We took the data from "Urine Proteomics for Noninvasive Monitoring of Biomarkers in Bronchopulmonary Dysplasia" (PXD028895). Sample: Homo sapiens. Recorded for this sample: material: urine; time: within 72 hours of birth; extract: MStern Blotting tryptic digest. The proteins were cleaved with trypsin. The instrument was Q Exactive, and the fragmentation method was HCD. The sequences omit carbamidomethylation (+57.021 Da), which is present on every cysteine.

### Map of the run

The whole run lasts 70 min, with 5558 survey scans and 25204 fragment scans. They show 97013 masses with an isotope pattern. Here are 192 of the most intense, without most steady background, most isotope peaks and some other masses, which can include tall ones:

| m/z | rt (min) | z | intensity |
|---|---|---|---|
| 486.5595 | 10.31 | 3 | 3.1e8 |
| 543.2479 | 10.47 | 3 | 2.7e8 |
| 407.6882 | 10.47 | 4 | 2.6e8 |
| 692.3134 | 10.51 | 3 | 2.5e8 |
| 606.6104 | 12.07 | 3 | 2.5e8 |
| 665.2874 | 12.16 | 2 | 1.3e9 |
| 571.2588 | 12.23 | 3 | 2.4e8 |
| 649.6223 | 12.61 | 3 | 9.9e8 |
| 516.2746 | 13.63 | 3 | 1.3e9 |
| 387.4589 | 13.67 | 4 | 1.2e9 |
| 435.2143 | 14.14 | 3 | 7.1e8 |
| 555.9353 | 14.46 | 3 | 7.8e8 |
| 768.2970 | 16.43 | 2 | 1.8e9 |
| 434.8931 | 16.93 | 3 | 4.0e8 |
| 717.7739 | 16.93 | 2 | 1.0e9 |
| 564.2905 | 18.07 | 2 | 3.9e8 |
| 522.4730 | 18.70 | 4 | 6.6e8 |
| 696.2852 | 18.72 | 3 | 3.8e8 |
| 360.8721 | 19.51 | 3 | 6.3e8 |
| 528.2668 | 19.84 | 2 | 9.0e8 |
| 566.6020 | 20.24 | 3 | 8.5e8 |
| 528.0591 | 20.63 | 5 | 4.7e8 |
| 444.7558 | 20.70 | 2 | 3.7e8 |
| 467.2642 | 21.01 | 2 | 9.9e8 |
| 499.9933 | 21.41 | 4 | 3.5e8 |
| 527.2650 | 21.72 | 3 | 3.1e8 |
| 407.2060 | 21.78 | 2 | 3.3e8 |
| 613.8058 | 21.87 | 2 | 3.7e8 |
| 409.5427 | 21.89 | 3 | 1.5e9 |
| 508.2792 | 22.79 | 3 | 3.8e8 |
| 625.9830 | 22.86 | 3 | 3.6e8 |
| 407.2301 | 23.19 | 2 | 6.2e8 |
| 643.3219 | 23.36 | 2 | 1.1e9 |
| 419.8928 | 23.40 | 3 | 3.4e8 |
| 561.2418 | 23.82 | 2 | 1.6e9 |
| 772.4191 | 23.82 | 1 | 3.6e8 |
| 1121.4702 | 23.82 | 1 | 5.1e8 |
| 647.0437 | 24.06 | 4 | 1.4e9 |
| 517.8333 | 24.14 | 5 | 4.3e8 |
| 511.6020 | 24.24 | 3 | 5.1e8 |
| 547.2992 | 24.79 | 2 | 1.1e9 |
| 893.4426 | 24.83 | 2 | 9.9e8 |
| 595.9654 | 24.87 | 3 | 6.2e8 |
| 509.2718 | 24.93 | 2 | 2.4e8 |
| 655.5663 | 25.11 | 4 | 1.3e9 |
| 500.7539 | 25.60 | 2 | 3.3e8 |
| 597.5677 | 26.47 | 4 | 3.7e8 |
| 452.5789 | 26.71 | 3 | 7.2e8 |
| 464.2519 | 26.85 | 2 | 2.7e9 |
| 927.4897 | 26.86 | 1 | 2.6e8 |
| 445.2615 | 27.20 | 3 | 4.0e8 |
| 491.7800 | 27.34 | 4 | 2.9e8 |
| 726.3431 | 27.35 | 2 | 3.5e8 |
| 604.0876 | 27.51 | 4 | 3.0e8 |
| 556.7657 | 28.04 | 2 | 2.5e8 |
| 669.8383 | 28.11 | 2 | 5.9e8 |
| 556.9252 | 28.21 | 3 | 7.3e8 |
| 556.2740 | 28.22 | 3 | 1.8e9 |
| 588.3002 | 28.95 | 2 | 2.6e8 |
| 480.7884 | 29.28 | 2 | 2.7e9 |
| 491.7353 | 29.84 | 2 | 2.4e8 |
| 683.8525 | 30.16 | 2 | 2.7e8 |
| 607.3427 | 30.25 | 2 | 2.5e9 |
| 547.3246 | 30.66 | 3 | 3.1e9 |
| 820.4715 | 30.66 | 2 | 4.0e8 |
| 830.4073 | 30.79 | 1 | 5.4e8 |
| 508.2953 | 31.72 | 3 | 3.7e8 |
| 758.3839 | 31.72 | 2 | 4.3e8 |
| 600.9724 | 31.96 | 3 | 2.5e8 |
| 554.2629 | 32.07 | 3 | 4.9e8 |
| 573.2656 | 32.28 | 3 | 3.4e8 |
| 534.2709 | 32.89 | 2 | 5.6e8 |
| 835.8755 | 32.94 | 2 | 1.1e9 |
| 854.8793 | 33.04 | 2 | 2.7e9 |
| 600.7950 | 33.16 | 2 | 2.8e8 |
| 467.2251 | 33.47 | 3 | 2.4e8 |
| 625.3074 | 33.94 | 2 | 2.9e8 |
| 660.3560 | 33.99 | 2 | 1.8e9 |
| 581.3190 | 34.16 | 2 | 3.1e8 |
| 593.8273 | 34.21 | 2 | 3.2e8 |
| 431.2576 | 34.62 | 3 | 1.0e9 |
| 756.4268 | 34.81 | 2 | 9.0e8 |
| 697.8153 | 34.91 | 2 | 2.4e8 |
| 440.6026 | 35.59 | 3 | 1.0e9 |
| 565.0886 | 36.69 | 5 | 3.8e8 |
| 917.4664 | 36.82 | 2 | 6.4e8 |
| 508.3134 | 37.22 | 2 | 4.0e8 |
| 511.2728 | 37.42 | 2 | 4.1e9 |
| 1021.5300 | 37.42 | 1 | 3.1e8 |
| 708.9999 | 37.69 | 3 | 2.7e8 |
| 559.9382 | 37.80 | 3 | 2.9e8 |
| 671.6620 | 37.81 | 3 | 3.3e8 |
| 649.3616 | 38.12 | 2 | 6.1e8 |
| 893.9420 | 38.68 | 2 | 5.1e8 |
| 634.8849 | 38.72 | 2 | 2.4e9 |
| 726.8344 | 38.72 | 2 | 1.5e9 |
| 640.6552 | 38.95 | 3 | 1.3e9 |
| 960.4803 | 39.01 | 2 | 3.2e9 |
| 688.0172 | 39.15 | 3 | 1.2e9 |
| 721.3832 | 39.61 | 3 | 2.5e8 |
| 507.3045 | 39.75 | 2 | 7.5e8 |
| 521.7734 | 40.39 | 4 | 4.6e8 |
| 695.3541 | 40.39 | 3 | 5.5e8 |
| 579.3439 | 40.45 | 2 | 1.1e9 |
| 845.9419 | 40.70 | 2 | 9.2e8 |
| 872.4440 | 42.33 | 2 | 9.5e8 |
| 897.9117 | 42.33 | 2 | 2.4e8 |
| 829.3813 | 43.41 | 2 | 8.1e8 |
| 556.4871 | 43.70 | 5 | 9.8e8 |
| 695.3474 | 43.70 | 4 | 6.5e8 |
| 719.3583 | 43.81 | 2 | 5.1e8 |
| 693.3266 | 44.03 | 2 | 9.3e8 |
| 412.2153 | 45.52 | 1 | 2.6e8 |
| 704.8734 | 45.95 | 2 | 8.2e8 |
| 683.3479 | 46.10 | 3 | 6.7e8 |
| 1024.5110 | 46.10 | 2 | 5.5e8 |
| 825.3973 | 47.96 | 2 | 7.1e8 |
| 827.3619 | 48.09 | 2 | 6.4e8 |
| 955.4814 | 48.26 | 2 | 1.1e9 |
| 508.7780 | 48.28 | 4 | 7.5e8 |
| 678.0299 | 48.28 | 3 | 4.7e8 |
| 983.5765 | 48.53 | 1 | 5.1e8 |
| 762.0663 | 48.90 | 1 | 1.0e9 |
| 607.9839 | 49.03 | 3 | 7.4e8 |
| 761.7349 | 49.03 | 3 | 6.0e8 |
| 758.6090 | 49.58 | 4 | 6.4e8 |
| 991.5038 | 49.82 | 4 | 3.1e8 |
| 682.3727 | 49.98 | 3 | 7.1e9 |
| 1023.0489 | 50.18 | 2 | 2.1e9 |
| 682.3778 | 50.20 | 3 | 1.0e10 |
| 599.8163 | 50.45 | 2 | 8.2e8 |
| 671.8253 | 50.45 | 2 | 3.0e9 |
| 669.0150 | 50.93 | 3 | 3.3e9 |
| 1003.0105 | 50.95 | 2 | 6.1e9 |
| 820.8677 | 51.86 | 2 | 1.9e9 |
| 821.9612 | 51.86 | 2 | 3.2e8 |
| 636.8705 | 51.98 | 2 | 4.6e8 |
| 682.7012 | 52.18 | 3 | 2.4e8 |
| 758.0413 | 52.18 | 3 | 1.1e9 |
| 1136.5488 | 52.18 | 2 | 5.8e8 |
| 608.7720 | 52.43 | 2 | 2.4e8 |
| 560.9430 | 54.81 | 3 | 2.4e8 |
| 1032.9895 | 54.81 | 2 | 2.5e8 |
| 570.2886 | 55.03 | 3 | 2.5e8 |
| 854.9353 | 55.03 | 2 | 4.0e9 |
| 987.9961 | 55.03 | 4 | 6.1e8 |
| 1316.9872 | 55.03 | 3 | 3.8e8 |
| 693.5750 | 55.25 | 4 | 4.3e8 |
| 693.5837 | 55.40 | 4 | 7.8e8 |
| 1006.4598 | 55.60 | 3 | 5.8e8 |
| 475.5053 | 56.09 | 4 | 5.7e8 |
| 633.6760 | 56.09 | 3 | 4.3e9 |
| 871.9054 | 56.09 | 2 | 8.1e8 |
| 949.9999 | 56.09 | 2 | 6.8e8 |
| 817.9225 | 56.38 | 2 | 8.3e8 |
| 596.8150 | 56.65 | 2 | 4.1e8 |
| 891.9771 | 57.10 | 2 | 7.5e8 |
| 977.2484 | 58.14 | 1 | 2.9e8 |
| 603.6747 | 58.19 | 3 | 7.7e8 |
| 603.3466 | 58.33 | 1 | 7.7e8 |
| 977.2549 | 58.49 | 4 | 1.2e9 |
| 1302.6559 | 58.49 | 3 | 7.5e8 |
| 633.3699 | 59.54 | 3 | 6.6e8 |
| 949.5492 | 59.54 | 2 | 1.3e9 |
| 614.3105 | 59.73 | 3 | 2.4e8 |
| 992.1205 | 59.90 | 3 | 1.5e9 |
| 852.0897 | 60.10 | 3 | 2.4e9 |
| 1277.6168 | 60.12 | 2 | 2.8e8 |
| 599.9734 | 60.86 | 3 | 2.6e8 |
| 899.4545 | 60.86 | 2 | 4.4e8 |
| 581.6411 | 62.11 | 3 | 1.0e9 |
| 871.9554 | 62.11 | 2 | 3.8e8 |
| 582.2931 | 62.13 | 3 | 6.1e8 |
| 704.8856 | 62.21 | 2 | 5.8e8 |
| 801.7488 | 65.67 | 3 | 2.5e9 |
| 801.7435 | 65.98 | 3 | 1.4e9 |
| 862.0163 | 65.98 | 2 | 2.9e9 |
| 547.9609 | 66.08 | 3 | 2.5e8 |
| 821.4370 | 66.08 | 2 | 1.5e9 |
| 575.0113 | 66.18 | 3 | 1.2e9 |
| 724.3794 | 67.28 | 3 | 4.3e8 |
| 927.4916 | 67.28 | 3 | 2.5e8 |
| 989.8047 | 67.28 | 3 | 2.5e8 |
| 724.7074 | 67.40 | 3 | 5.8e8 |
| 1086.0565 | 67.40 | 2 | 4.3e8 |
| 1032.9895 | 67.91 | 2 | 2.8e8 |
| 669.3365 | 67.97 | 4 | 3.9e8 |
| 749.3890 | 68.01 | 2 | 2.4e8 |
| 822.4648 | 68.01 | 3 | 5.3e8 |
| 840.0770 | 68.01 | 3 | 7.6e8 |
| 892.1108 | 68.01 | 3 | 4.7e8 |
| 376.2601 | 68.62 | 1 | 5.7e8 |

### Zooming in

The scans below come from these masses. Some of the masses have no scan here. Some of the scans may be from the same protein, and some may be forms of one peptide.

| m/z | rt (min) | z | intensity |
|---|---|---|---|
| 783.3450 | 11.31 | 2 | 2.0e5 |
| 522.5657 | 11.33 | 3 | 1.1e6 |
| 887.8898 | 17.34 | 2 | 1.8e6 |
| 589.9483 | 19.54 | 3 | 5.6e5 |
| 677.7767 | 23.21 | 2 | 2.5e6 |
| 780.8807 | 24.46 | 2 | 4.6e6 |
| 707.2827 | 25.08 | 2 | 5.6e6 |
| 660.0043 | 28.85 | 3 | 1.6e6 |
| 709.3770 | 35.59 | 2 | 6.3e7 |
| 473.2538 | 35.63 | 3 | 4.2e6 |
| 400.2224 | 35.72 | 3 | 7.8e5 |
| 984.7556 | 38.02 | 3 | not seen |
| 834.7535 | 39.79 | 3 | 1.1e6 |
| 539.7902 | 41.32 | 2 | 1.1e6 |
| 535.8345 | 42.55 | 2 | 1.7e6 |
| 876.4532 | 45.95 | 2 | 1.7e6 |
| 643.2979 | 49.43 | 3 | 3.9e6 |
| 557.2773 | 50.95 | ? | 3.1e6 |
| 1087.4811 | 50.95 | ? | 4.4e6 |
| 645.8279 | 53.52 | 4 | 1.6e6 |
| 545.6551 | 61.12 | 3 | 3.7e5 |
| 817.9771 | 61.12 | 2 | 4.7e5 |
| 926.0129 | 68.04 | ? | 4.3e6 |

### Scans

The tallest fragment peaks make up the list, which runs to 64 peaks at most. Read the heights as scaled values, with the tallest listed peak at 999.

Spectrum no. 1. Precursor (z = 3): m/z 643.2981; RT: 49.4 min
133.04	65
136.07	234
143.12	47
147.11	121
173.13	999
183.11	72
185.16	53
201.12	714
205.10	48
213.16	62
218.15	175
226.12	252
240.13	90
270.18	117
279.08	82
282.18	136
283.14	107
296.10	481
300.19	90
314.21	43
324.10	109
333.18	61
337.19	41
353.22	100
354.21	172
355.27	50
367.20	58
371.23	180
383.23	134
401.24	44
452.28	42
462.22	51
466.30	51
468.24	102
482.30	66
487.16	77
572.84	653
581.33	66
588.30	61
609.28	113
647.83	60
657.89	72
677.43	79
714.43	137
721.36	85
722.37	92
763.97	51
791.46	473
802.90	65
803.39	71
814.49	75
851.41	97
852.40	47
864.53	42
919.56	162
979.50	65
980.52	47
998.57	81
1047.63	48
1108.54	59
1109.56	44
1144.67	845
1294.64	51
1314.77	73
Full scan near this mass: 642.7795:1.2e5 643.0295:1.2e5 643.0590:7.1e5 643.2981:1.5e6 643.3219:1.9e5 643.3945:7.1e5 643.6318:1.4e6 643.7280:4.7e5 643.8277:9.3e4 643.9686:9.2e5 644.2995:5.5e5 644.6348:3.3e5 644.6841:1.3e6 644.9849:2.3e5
Top candidate: CYYFSVEKEIFEDAK (near certain, 99%)
Peaks accounted for: 133.04 = a1; 136.07 = immonium Y; 147.11 = y1; 201.12 = y2-NH3; 218.15 = y2; 296.10 = a2; 324.10 = b2; 333.18 = y3; 353.22 = int KEI-H2O; 371.23 = int KEI; 462.22 = y4; 487.16 = b3; 609.28 = y5; 647.83 = y11^2; 721.36 = y12^2; 722.37 = y6; 802.90 = y13^2; 803.39 = y13^2+i; 851.41 = y7; 979.50 = y8; 1108.54 = y9; 1294.64 = y11
Probable co-eluting peptide: SLVTVLGIPQKPIITGYK (3+), giving 300.19 = b3; 367.20 = y3; 401.24 = b4; 468.24 = y4; 581.33 = y5; 791.46 = y7; 919.56 = y8; 1144.67 = y10; 1314.77 = y12

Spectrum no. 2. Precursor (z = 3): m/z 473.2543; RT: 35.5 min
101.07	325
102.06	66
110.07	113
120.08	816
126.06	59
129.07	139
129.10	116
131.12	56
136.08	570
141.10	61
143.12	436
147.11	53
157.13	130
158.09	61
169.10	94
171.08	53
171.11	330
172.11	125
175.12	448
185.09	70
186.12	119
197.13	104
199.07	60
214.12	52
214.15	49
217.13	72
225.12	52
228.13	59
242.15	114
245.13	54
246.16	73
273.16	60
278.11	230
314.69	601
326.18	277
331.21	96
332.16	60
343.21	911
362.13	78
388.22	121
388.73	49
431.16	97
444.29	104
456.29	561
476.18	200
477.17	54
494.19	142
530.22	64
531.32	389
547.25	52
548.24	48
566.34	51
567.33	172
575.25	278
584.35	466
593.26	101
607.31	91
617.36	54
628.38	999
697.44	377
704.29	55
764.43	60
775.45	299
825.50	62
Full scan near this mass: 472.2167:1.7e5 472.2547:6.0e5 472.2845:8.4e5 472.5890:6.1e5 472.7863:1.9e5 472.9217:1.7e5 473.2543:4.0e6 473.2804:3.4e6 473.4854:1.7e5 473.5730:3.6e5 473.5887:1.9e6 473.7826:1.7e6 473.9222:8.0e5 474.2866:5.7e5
Top candidate: ESYNVQLQLPAR (near certain, 99%)
Peaks accounted for: 101.07 = immonium Q; 102.06 = a1; 136.08 = immonium Y; 141.10 = int PA-CO; 158.09 = y1-NH3; 169.10 = int PA; 172.11 = y3^2; 175.12 = y1; 186.12 = int NV-CO; 199.07 = b2-H2O; 214.12 = int NV; 214.15 = int QL-CO; 228.13 = int VQ; 242.15 = int QL; 246.16 = y2; 278.11 = int YN; 326.18 = y3-NH3; 343.21 = y3; 362.13 = b3-H2O; 456.29 = y4; 476.18 = b4-H2O; 494.19 = b4; 567.33 = y5-NH3; 575.25 = b5-H2O; 584.35 = y5; 593.26 = b5; 697.44 = y6; 704.29 = b6-NH3; 825.50 = y7

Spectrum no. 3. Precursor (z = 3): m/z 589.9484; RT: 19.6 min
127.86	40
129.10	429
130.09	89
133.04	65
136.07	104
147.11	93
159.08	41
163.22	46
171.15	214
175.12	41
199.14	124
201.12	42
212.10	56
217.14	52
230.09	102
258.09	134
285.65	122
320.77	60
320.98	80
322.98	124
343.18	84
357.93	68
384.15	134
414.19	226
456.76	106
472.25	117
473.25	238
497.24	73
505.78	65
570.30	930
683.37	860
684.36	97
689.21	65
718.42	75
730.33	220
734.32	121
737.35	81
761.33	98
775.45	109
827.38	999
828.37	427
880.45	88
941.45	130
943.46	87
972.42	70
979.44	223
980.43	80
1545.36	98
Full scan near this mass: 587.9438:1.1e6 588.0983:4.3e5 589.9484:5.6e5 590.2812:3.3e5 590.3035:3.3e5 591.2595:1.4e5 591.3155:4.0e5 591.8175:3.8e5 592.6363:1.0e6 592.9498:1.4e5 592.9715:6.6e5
Top candidate: AKQGEGPCLPCPPNSR (very likely, 90%)
Peaks accounted for: 133.04 = immonium C(cam); 175.12 = y1; 212.10 = int PN; 230.09 = int PC-CO; 258.09 = int PC; 285.65 = y5^2; 414.19 = y7^2; 473.25 = y4; 497.24 = b5-NH3; 570.30 = y5; 730.33 = y6; 827.38 = y7; 828.37 = b8; 941.45 = b9

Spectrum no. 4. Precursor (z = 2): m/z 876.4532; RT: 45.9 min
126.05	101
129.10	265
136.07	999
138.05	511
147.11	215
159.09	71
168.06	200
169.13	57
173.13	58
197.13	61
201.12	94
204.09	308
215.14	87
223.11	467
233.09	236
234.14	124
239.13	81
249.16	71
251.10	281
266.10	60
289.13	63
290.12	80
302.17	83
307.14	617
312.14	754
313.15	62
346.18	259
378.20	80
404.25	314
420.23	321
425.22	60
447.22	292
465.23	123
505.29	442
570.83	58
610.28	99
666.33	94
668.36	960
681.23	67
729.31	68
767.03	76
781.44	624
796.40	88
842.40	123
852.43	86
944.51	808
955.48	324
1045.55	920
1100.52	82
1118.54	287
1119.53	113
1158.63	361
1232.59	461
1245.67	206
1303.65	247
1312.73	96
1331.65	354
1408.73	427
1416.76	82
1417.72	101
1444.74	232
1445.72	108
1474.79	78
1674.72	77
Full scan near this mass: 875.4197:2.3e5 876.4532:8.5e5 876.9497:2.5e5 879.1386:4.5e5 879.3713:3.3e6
Top candidate: DLGGRDDLLYNVICK at M+1 (very likely, 90%)
Peaks accounted for: 129.10 = y1-H2O; 136.07 = immonium Y; 147.11 = y1; 201.12 = a2; 289.13 = y2-H2O; 290.12 = y2-NH3; 307.14 = y2; 420.23 = y3; 666.33 = b12^2; 729.31 = b7; 796.40 = y6; 842.40 = b8; 955.48 = b9; 1100.52 = b10-H2O; 1118.54 = b10; 1232.59 = b11; 1303.65 = a12; 1331.65 = b12; 1408.73 = y11; 1444.74 = b13

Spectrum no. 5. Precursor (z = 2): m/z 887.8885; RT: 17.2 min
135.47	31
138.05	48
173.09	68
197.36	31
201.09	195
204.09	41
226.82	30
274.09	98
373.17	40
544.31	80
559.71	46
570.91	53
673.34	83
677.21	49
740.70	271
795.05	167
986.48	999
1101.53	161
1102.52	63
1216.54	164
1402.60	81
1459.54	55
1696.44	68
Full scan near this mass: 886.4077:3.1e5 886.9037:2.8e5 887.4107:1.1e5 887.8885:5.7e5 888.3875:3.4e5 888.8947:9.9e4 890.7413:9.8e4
Top candidate: AEATDADDPETDNAALR (very likely, 90%)
Peaks accounted for: 173.09 = a2; 201.09 = b2; 373.17 = b4; 544.31 = y5; 986.48 = y9; 1101.53 = y10; 1216.54 = y11; 1402.60 = y13

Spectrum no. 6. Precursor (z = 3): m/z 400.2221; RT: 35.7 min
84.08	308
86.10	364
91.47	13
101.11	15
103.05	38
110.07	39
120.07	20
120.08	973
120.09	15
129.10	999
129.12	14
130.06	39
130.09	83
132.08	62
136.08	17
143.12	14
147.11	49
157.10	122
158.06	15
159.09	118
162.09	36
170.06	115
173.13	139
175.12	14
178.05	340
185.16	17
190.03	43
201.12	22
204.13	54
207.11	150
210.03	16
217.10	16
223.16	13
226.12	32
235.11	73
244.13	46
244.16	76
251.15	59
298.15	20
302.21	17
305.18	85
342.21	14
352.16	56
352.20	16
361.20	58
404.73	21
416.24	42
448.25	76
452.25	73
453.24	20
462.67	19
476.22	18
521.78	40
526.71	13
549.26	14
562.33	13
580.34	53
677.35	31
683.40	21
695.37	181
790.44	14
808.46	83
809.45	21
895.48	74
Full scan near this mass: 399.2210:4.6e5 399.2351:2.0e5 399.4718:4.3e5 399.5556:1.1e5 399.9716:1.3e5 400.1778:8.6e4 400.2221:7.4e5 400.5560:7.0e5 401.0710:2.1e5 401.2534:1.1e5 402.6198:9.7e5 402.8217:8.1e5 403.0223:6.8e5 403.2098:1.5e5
Top candidate: GVFSIDKFTGK (near certain, 99%)
Peaks accounted for: 84.08 = immonium K-NH3; 86.10 = immonium L/I; 101.11 = immonium K; 120.08 = immonium F; 129.10 = a2; 130.09 = y1-NH3; 147.11 = y1; 157.10 = b2; 173.13 = int SI-CO; 201.12 = int SI; 204.13 = y2; 207.11 = int FS-CO; 217.10 = int FS-H2O; 235.11 = int FS; 244.13 = int DK; 305.18 = y3; 404.73 = y7^2; 448.25 = y8^2; 452.25 = y4; 521.78 = y9^2; 562.33 = y5-H2O; 580.34 = y5; 677.35 = y6-H2O; 695.37 = y6; 790.44 = y7-H2O; 808.46 = y7; 895.48 = y8

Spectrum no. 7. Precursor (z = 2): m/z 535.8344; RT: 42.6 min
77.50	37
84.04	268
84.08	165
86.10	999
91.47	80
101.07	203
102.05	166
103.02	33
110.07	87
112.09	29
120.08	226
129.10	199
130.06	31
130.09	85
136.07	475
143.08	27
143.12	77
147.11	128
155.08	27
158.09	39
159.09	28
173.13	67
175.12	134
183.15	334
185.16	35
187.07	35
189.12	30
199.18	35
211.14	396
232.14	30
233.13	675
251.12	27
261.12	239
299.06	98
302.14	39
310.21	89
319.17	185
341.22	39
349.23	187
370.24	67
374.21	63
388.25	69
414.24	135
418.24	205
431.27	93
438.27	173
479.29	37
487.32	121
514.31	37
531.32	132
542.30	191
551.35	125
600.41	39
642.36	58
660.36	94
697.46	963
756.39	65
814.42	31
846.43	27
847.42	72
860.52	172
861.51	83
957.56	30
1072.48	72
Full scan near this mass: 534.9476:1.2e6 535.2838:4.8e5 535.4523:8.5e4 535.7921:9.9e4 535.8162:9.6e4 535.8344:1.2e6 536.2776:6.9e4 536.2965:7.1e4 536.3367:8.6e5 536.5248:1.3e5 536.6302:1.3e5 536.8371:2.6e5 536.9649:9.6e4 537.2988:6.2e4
Top candidate: LPYPLVQIK (near certain, 99%)
Peaks accounted for: 84.04 = immonium Q-NH3; 84.08 = immonium K-NH3; 86.10 = immonium L/I; 101.07 = immonium Q; 129.10 = y1-H2O; 130.09 = y1-NH3; 136.07 = immonium Y; 147.11 = y1; 183.15 = a2; 211.14 = b2; 233.13 = int PY-CO; 261.12 = int PY; 310.21 = int PLV; 341.22 = int LVQ; 349.23 = y6^2; 370.24 = y3-H2O; 374.21 = b3; 388.25 = y3; 438.27 = int PLVQ; 479.29 = y8^2; 487.32 = y4; 551.35 = int PLVQI; 600.41 = y5; 697.46 = y6; 860.52 = y7

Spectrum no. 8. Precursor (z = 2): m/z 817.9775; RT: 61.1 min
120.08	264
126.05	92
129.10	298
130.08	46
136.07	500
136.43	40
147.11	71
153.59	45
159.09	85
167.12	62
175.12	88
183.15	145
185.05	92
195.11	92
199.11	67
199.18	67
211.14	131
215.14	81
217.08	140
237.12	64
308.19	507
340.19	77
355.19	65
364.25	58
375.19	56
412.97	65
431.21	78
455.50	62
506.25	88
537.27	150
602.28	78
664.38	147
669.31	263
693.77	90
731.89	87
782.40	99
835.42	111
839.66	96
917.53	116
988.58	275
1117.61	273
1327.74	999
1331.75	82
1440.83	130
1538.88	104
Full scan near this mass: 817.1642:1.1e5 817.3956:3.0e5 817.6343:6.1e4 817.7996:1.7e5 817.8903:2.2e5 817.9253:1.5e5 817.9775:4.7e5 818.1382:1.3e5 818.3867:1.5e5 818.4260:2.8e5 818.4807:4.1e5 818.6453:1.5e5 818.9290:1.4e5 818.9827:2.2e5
Top candidate: PPLPLEATGLALSSLR (very likely, 90%)
Peaks accounted for: 167.12 = a2; 175.12 = y1; 183.15 = int PL-CO; 195.11 = b2; 211.14 = int PL; 308.19 = b3; 340.19 = int PLE; 664.38 = y13^2; 917.53 = y9; 1117.61 = y11; 1327.74 = y13; 1440.83 = y14

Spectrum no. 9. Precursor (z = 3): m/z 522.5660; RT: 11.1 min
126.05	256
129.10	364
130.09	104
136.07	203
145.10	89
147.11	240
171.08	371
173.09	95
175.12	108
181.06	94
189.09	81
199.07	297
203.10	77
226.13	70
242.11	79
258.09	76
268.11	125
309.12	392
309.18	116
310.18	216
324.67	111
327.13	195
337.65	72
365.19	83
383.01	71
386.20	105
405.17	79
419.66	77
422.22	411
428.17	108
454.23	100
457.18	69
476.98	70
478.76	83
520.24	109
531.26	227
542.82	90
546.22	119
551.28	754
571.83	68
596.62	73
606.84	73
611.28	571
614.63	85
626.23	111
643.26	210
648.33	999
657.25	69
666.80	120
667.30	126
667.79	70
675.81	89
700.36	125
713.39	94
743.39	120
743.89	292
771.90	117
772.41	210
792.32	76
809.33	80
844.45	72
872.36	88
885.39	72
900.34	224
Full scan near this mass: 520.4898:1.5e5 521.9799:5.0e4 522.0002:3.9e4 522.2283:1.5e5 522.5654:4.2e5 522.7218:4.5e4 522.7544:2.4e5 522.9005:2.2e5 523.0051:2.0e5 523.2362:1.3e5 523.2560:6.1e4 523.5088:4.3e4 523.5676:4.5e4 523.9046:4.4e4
Top candidate: ESQCRPCPPGSYK (near certain, 99%)
Peaks accounted for: 129.10 = y1-H2O; 130.09 = y1-NH3; 136.07 = immonium Y; 147.11 = y1; 189.09 = a2; 199.07 = b2-H2O; 242.11 = int PGS; 258.09 = int PC; 310.18 = y2; 324.67 = y6^2; 327.13 = b3-H2O; 454.23 = y4; 531.26 = y9^2; 551.28 = y5; 611.28 = y10^2; 643.26 = b5-H2O; 648.33 = y6; 666.80 = y11-NH3^2; 667.30 = y11-NH3^2+i; 900.34 = b7-H2O

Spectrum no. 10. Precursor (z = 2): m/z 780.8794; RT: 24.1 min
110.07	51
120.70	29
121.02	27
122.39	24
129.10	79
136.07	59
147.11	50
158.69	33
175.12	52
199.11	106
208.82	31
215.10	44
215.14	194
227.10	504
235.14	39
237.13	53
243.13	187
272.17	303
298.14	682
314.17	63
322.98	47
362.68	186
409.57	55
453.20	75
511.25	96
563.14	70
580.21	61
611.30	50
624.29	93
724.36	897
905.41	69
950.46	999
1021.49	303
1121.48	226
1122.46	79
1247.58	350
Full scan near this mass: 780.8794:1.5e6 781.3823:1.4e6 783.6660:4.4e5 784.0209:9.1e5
Top candidate: ELAPEAPEPPEEPR (near certain, 99%)
Peaks accounted for: 175.12 = y1; 199.11 = int PE-CO; 215.14 = a2; 227.10 = int PE; 243.13 = b2; 272.17 = y2; 298.14 = int APE; 314.17 = b3; 453.20 = int EPPE; 511.25 = y9^2; 611.30 = b6; 624.29 = y11^2; 724.36 = y6; 950.46 = y8; 1021.49 = y9; 1247.58 = y11

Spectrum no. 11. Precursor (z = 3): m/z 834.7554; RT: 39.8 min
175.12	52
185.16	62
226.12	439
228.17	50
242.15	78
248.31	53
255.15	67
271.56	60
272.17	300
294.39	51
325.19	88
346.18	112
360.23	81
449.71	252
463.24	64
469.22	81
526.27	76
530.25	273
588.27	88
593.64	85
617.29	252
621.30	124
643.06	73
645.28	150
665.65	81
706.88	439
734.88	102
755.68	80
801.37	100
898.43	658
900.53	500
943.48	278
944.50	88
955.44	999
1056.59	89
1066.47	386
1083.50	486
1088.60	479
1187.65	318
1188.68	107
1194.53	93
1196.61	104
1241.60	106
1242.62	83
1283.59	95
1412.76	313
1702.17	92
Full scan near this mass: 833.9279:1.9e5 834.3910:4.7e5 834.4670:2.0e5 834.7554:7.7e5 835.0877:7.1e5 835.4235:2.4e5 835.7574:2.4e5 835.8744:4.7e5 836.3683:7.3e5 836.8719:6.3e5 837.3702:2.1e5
Top candidate: SDKQQLGSVIYSIQGPGVDEEPR (very likely, 90%)
Peaks accounted for: 175.12 = y1; 242.15 = int QL; 255.15 = y2-NH3; 272.17 = y2; 449.71 = y8^2; 463.24 = b9-H2O^2; 469.22 = y9-H2O^2; 530.25 = y4; 645.28 = y5; 801.37 = y7; 898.43 = y8; 943.48 = b9; 955.44 = y9; 1066.47 = y10-NH3; 1083.50 = y10

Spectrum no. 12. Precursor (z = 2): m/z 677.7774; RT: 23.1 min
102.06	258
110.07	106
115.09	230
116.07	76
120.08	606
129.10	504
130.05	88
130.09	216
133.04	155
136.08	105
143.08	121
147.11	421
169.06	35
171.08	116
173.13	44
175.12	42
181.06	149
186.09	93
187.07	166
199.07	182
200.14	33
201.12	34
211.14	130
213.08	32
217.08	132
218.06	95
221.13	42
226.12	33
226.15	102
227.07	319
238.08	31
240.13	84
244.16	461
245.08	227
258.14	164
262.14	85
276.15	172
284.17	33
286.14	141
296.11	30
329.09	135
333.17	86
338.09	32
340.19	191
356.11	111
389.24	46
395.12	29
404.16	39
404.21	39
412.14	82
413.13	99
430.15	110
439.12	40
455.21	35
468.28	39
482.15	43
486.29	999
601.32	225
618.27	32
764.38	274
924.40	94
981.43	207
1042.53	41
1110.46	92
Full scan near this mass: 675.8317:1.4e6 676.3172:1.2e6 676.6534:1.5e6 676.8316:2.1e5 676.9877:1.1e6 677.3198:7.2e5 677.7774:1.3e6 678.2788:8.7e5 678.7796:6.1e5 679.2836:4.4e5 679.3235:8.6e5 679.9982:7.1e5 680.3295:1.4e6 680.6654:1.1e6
Top candidate: EDEGCYDPLEK (near certain, 99%)
Peaks accounted for: 102.06 = a1; 129.10 = y1-H2O; 130.09 = y1-NH3; 133.04 = immonium C(cam); 136.08 = immonium Y; 147.11 = y1; 169.06 = int EG-H2O; 187.07 = int EG; 211.14 = int PL; 213.08 = int DP; 217.08 = a2; 218.06 = int GC; 227.07 = b2-H2O; 245.08 = b2; 258.14 = y2-H2O; 276.15 = y2; 340.19 = int PLE; 356.11 = b3-H2O; 389.24 = y3; 413.13 = b4-H2O; 439.12 = int CYD; 455.21 = int DPLE; 468.28 = y4-H2O; 486.29 = y4; 601.32 = y5; 764.38 = y6; 981.43 = y8

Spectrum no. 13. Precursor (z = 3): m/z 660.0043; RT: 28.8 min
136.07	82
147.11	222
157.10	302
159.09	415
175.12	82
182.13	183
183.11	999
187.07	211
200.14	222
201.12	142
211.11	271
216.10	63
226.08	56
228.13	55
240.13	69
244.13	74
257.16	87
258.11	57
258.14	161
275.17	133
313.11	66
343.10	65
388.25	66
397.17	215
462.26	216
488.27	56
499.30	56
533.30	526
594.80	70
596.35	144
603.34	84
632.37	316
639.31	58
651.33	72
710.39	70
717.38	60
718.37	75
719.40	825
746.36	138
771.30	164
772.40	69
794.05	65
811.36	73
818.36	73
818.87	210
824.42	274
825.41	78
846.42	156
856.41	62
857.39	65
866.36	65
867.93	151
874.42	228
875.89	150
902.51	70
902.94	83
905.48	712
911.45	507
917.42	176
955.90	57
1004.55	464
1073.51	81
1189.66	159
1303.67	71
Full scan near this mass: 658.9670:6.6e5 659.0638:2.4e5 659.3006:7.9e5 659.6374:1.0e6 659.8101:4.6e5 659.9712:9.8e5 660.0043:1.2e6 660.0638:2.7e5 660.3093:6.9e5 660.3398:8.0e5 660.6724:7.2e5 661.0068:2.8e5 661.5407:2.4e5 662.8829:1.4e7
Top candidate: GVSSSQENGKVWSVASTVR (near certain, 99%)
Peaks accounted for: 157.10 = b2; 159.09 = immonium W; 175.12 = y1; 183.11 = int TV-H2O; 201.12 = int TV; 216.10 = int SQ; 240.13 = int SVA-H2O; 244.13 = b3; 257.16 = y2-NH3; 258.11 = int QE; 258.14 = int SVA; 462.26 = y4; 533.30 = y5; 632.37 = y6; 719.40 = y7; 824.42 = y15^2; 867.93 = y16^2; 902.94 = y17-NH3^2; 905.48 = y8; 911.45 = y17^2; 1004.55 = y9; 1073.51 = b11; 1189.66 = y11

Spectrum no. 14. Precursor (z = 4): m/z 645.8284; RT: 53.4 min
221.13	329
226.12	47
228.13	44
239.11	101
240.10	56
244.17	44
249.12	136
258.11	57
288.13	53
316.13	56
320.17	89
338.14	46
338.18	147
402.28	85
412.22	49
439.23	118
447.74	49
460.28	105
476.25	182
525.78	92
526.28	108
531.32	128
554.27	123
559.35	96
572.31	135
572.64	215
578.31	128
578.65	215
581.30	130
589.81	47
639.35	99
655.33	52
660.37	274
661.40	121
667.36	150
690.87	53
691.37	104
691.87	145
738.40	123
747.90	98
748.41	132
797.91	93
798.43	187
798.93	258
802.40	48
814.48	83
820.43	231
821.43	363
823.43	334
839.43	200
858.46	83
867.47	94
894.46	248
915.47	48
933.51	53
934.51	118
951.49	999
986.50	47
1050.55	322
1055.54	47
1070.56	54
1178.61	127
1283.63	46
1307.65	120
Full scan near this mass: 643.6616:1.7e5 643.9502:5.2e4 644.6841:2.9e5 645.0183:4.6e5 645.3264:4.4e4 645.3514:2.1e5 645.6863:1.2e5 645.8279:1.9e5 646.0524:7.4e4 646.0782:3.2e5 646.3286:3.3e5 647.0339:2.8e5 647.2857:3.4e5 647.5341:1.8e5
Top candidate: FTPTHAFLATWEQVGAYEEVKR (near certain, 99%)
Peaks accounted for: 221.13 = a2; 228.13 = int QV; 239.11 = int TH; 240.10 = int EQ-H2O; 249.12 = b2; 258.11 = int EQ; 288.13 = int TW; 316.13 = int WE; 402.28 = y3; 412.22 = y6^2; 439.23 = y7-NH3^2; 447.74 = y7^2; 476.25 = y8^2; 525.78 = y9^2; 531.32 = y4; 554.27 = int PTHAF; 581.30 = y10-NH3^2; 589.81 = y10^2; 655.33 = b6; 660.37 = y5; 667.36 = int PTHAFL; 797.91 = y13^2; 802.40 = b7; 823.43 = y6; 894.46 = y7; 915.47 = b8; 951.49 = y8; 986.50 = b9; 1050.55 = y9; 1178.61 = y10; 1307.65 = y11
Probable co-eluting peptide: SLHTLFGDKLCTVATLR (3+), giving 338.18 = b3; 460.28 = y4; 559.35 = y5; 820.43 = y7; 933.51 = y8

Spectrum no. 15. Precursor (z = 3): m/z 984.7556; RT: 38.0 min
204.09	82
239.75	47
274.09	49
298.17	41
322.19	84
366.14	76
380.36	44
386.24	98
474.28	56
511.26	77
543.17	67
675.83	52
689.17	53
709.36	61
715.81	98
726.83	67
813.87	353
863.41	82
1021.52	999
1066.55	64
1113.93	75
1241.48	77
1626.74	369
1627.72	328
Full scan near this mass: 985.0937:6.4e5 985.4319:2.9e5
Top candidate: LYCN(+0.98)GDGEWMVPVGACTCATGHEPAAK (long shot, 35%); alternatively LYCNGDGEWMVPVGACTCATGHEPAAK at M+1 (long shot, 25%)
The extra dalton could be deamidation or an isotope peak.
Fragments explained for the leading candidate: 386.24 = y4; 709.36 = y7; 715.81 = y14^2; 813.87 = y16^2; 863.41 = y17^2; 1626.74 = y16

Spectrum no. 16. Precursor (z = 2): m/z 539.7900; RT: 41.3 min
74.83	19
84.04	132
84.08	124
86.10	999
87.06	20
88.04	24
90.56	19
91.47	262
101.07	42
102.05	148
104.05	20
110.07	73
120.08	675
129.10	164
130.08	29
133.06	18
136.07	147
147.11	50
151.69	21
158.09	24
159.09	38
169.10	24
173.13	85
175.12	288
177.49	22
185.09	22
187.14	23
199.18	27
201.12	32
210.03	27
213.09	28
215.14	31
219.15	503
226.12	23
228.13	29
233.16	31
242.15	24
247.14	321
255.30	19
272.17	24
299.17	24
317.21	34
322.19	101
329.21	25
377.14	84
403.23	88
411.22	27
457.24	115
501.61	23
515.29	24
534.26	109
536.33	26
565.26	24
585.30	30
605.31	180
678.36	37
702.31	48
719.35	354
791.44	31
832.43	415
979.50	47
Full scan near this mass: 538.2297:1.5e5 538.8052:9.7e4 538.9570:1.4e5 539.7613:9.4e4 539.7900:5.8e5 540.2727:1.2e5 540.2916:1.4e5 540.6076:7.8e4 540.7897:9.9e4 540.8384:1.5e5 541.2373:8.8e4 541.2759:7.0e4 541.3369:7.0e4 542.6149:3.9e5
Top candidate: VFLNAMLDR (near certain, 99%)
Peaks accounted for: 86.10 = immonium L/I; 87.06 = immonium N; 88.04 = immonium D; 104.05 = immonium M; 120.08 = immonium F; 158.09 = y1-NH3; 175.12 = y1; 219.15 = a2; 228.13 = int LN; 247.14 = b2; 299.17 = int LNA; 403.23 = y3; 457.24 = b4-NH3; 534.26 = y4; 605.31 = y5; 702.31 = y6-NH3; 719.35 = y6; 832.43 = y7; 979.50 = y8

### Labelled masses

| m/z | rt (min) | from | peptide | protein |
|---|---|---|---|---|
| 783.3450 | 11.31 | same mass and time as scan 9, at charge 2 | ESQCRPCPPGSYK | EPHB3 |
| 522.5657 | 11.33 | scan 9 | ESQCRPCPPGSYK | EPHB3 |
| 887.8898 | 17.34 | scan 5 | AEATDADDPETDNAALR | CDH15 |
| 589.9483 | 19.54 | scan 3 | AKQGEGPCLPCPPNSR | EPHB3 |
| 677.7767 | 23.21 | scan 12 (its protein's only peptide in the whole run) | EDEGCYDPLEK | CPZ (rests on one peptide) |
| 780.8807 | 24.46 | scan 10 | ELAPEAPEPPEEPR | TNXB (or a close relative) |
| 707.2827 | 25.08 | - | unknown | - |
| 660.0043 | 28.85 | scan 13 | GVSSSQENGKVWSVASTVR | CADM4 |
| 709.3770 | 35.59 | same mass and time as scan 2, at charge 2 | ESYNVQLQLPAR | NID2 |
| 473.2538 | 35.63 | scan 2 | ESYNVQLQLPAR | NID2 |
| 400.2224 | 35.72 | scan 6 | GVFSIDKFTGK | CDH15 |
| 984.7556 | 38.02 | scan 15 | LYCN(+0.98)GDGEWMVPVGACTCATGHEPAAK (only a guess) | EPHB3, if the peptide is right |
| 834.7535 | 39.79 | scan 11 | SDKQQLGSVIYSIQGPGVDEEPR | CDH15 |
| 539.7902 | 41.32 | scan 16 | VFLNAMLDR | CDH15 |
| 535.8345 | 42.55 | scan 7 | LPYPLVQIK | CDH15 |
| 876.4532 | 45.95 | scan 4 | DLGGRDDLLYNVICK at M+1 | EPHB3 |
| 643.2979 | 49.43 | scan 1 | CYYFSVEKEIFEDAK | COLEC12 |
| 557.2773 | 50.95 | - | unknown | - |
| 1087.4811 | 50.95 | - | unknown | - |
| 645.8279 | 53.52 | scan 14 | FTPTHAFLATWEQVGAYEEVKR | NID2 |
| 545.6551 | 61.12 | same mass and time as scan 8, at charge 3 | PPLPLEATGLALSSLR | CD14 |
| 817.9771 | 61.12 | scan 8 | PPLPLEATGLALSSLR | CD14 |
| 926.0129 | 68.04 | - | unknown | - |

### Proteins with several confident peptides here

- Scans 2 and 14: 2 peptides of Nidogen-2 (NID2, Q14112). These scans cover residues 150-171 and 213-224 of its 1375 residues.
- Scans 3, 4 and 9: 3 peptides of Ephrin type-B receptor 3 (EPHB3, P54753). These scans cover residues 281-309 and 364-378 of its 998 residues. Scan 15 may belong here too.
- Scans 5, 6, 7, 11 and 16: 5 peptides of Cadherin-15 (CDH15, P55291). These scans cover residues 61-112 and 174-190 of its 814 residues.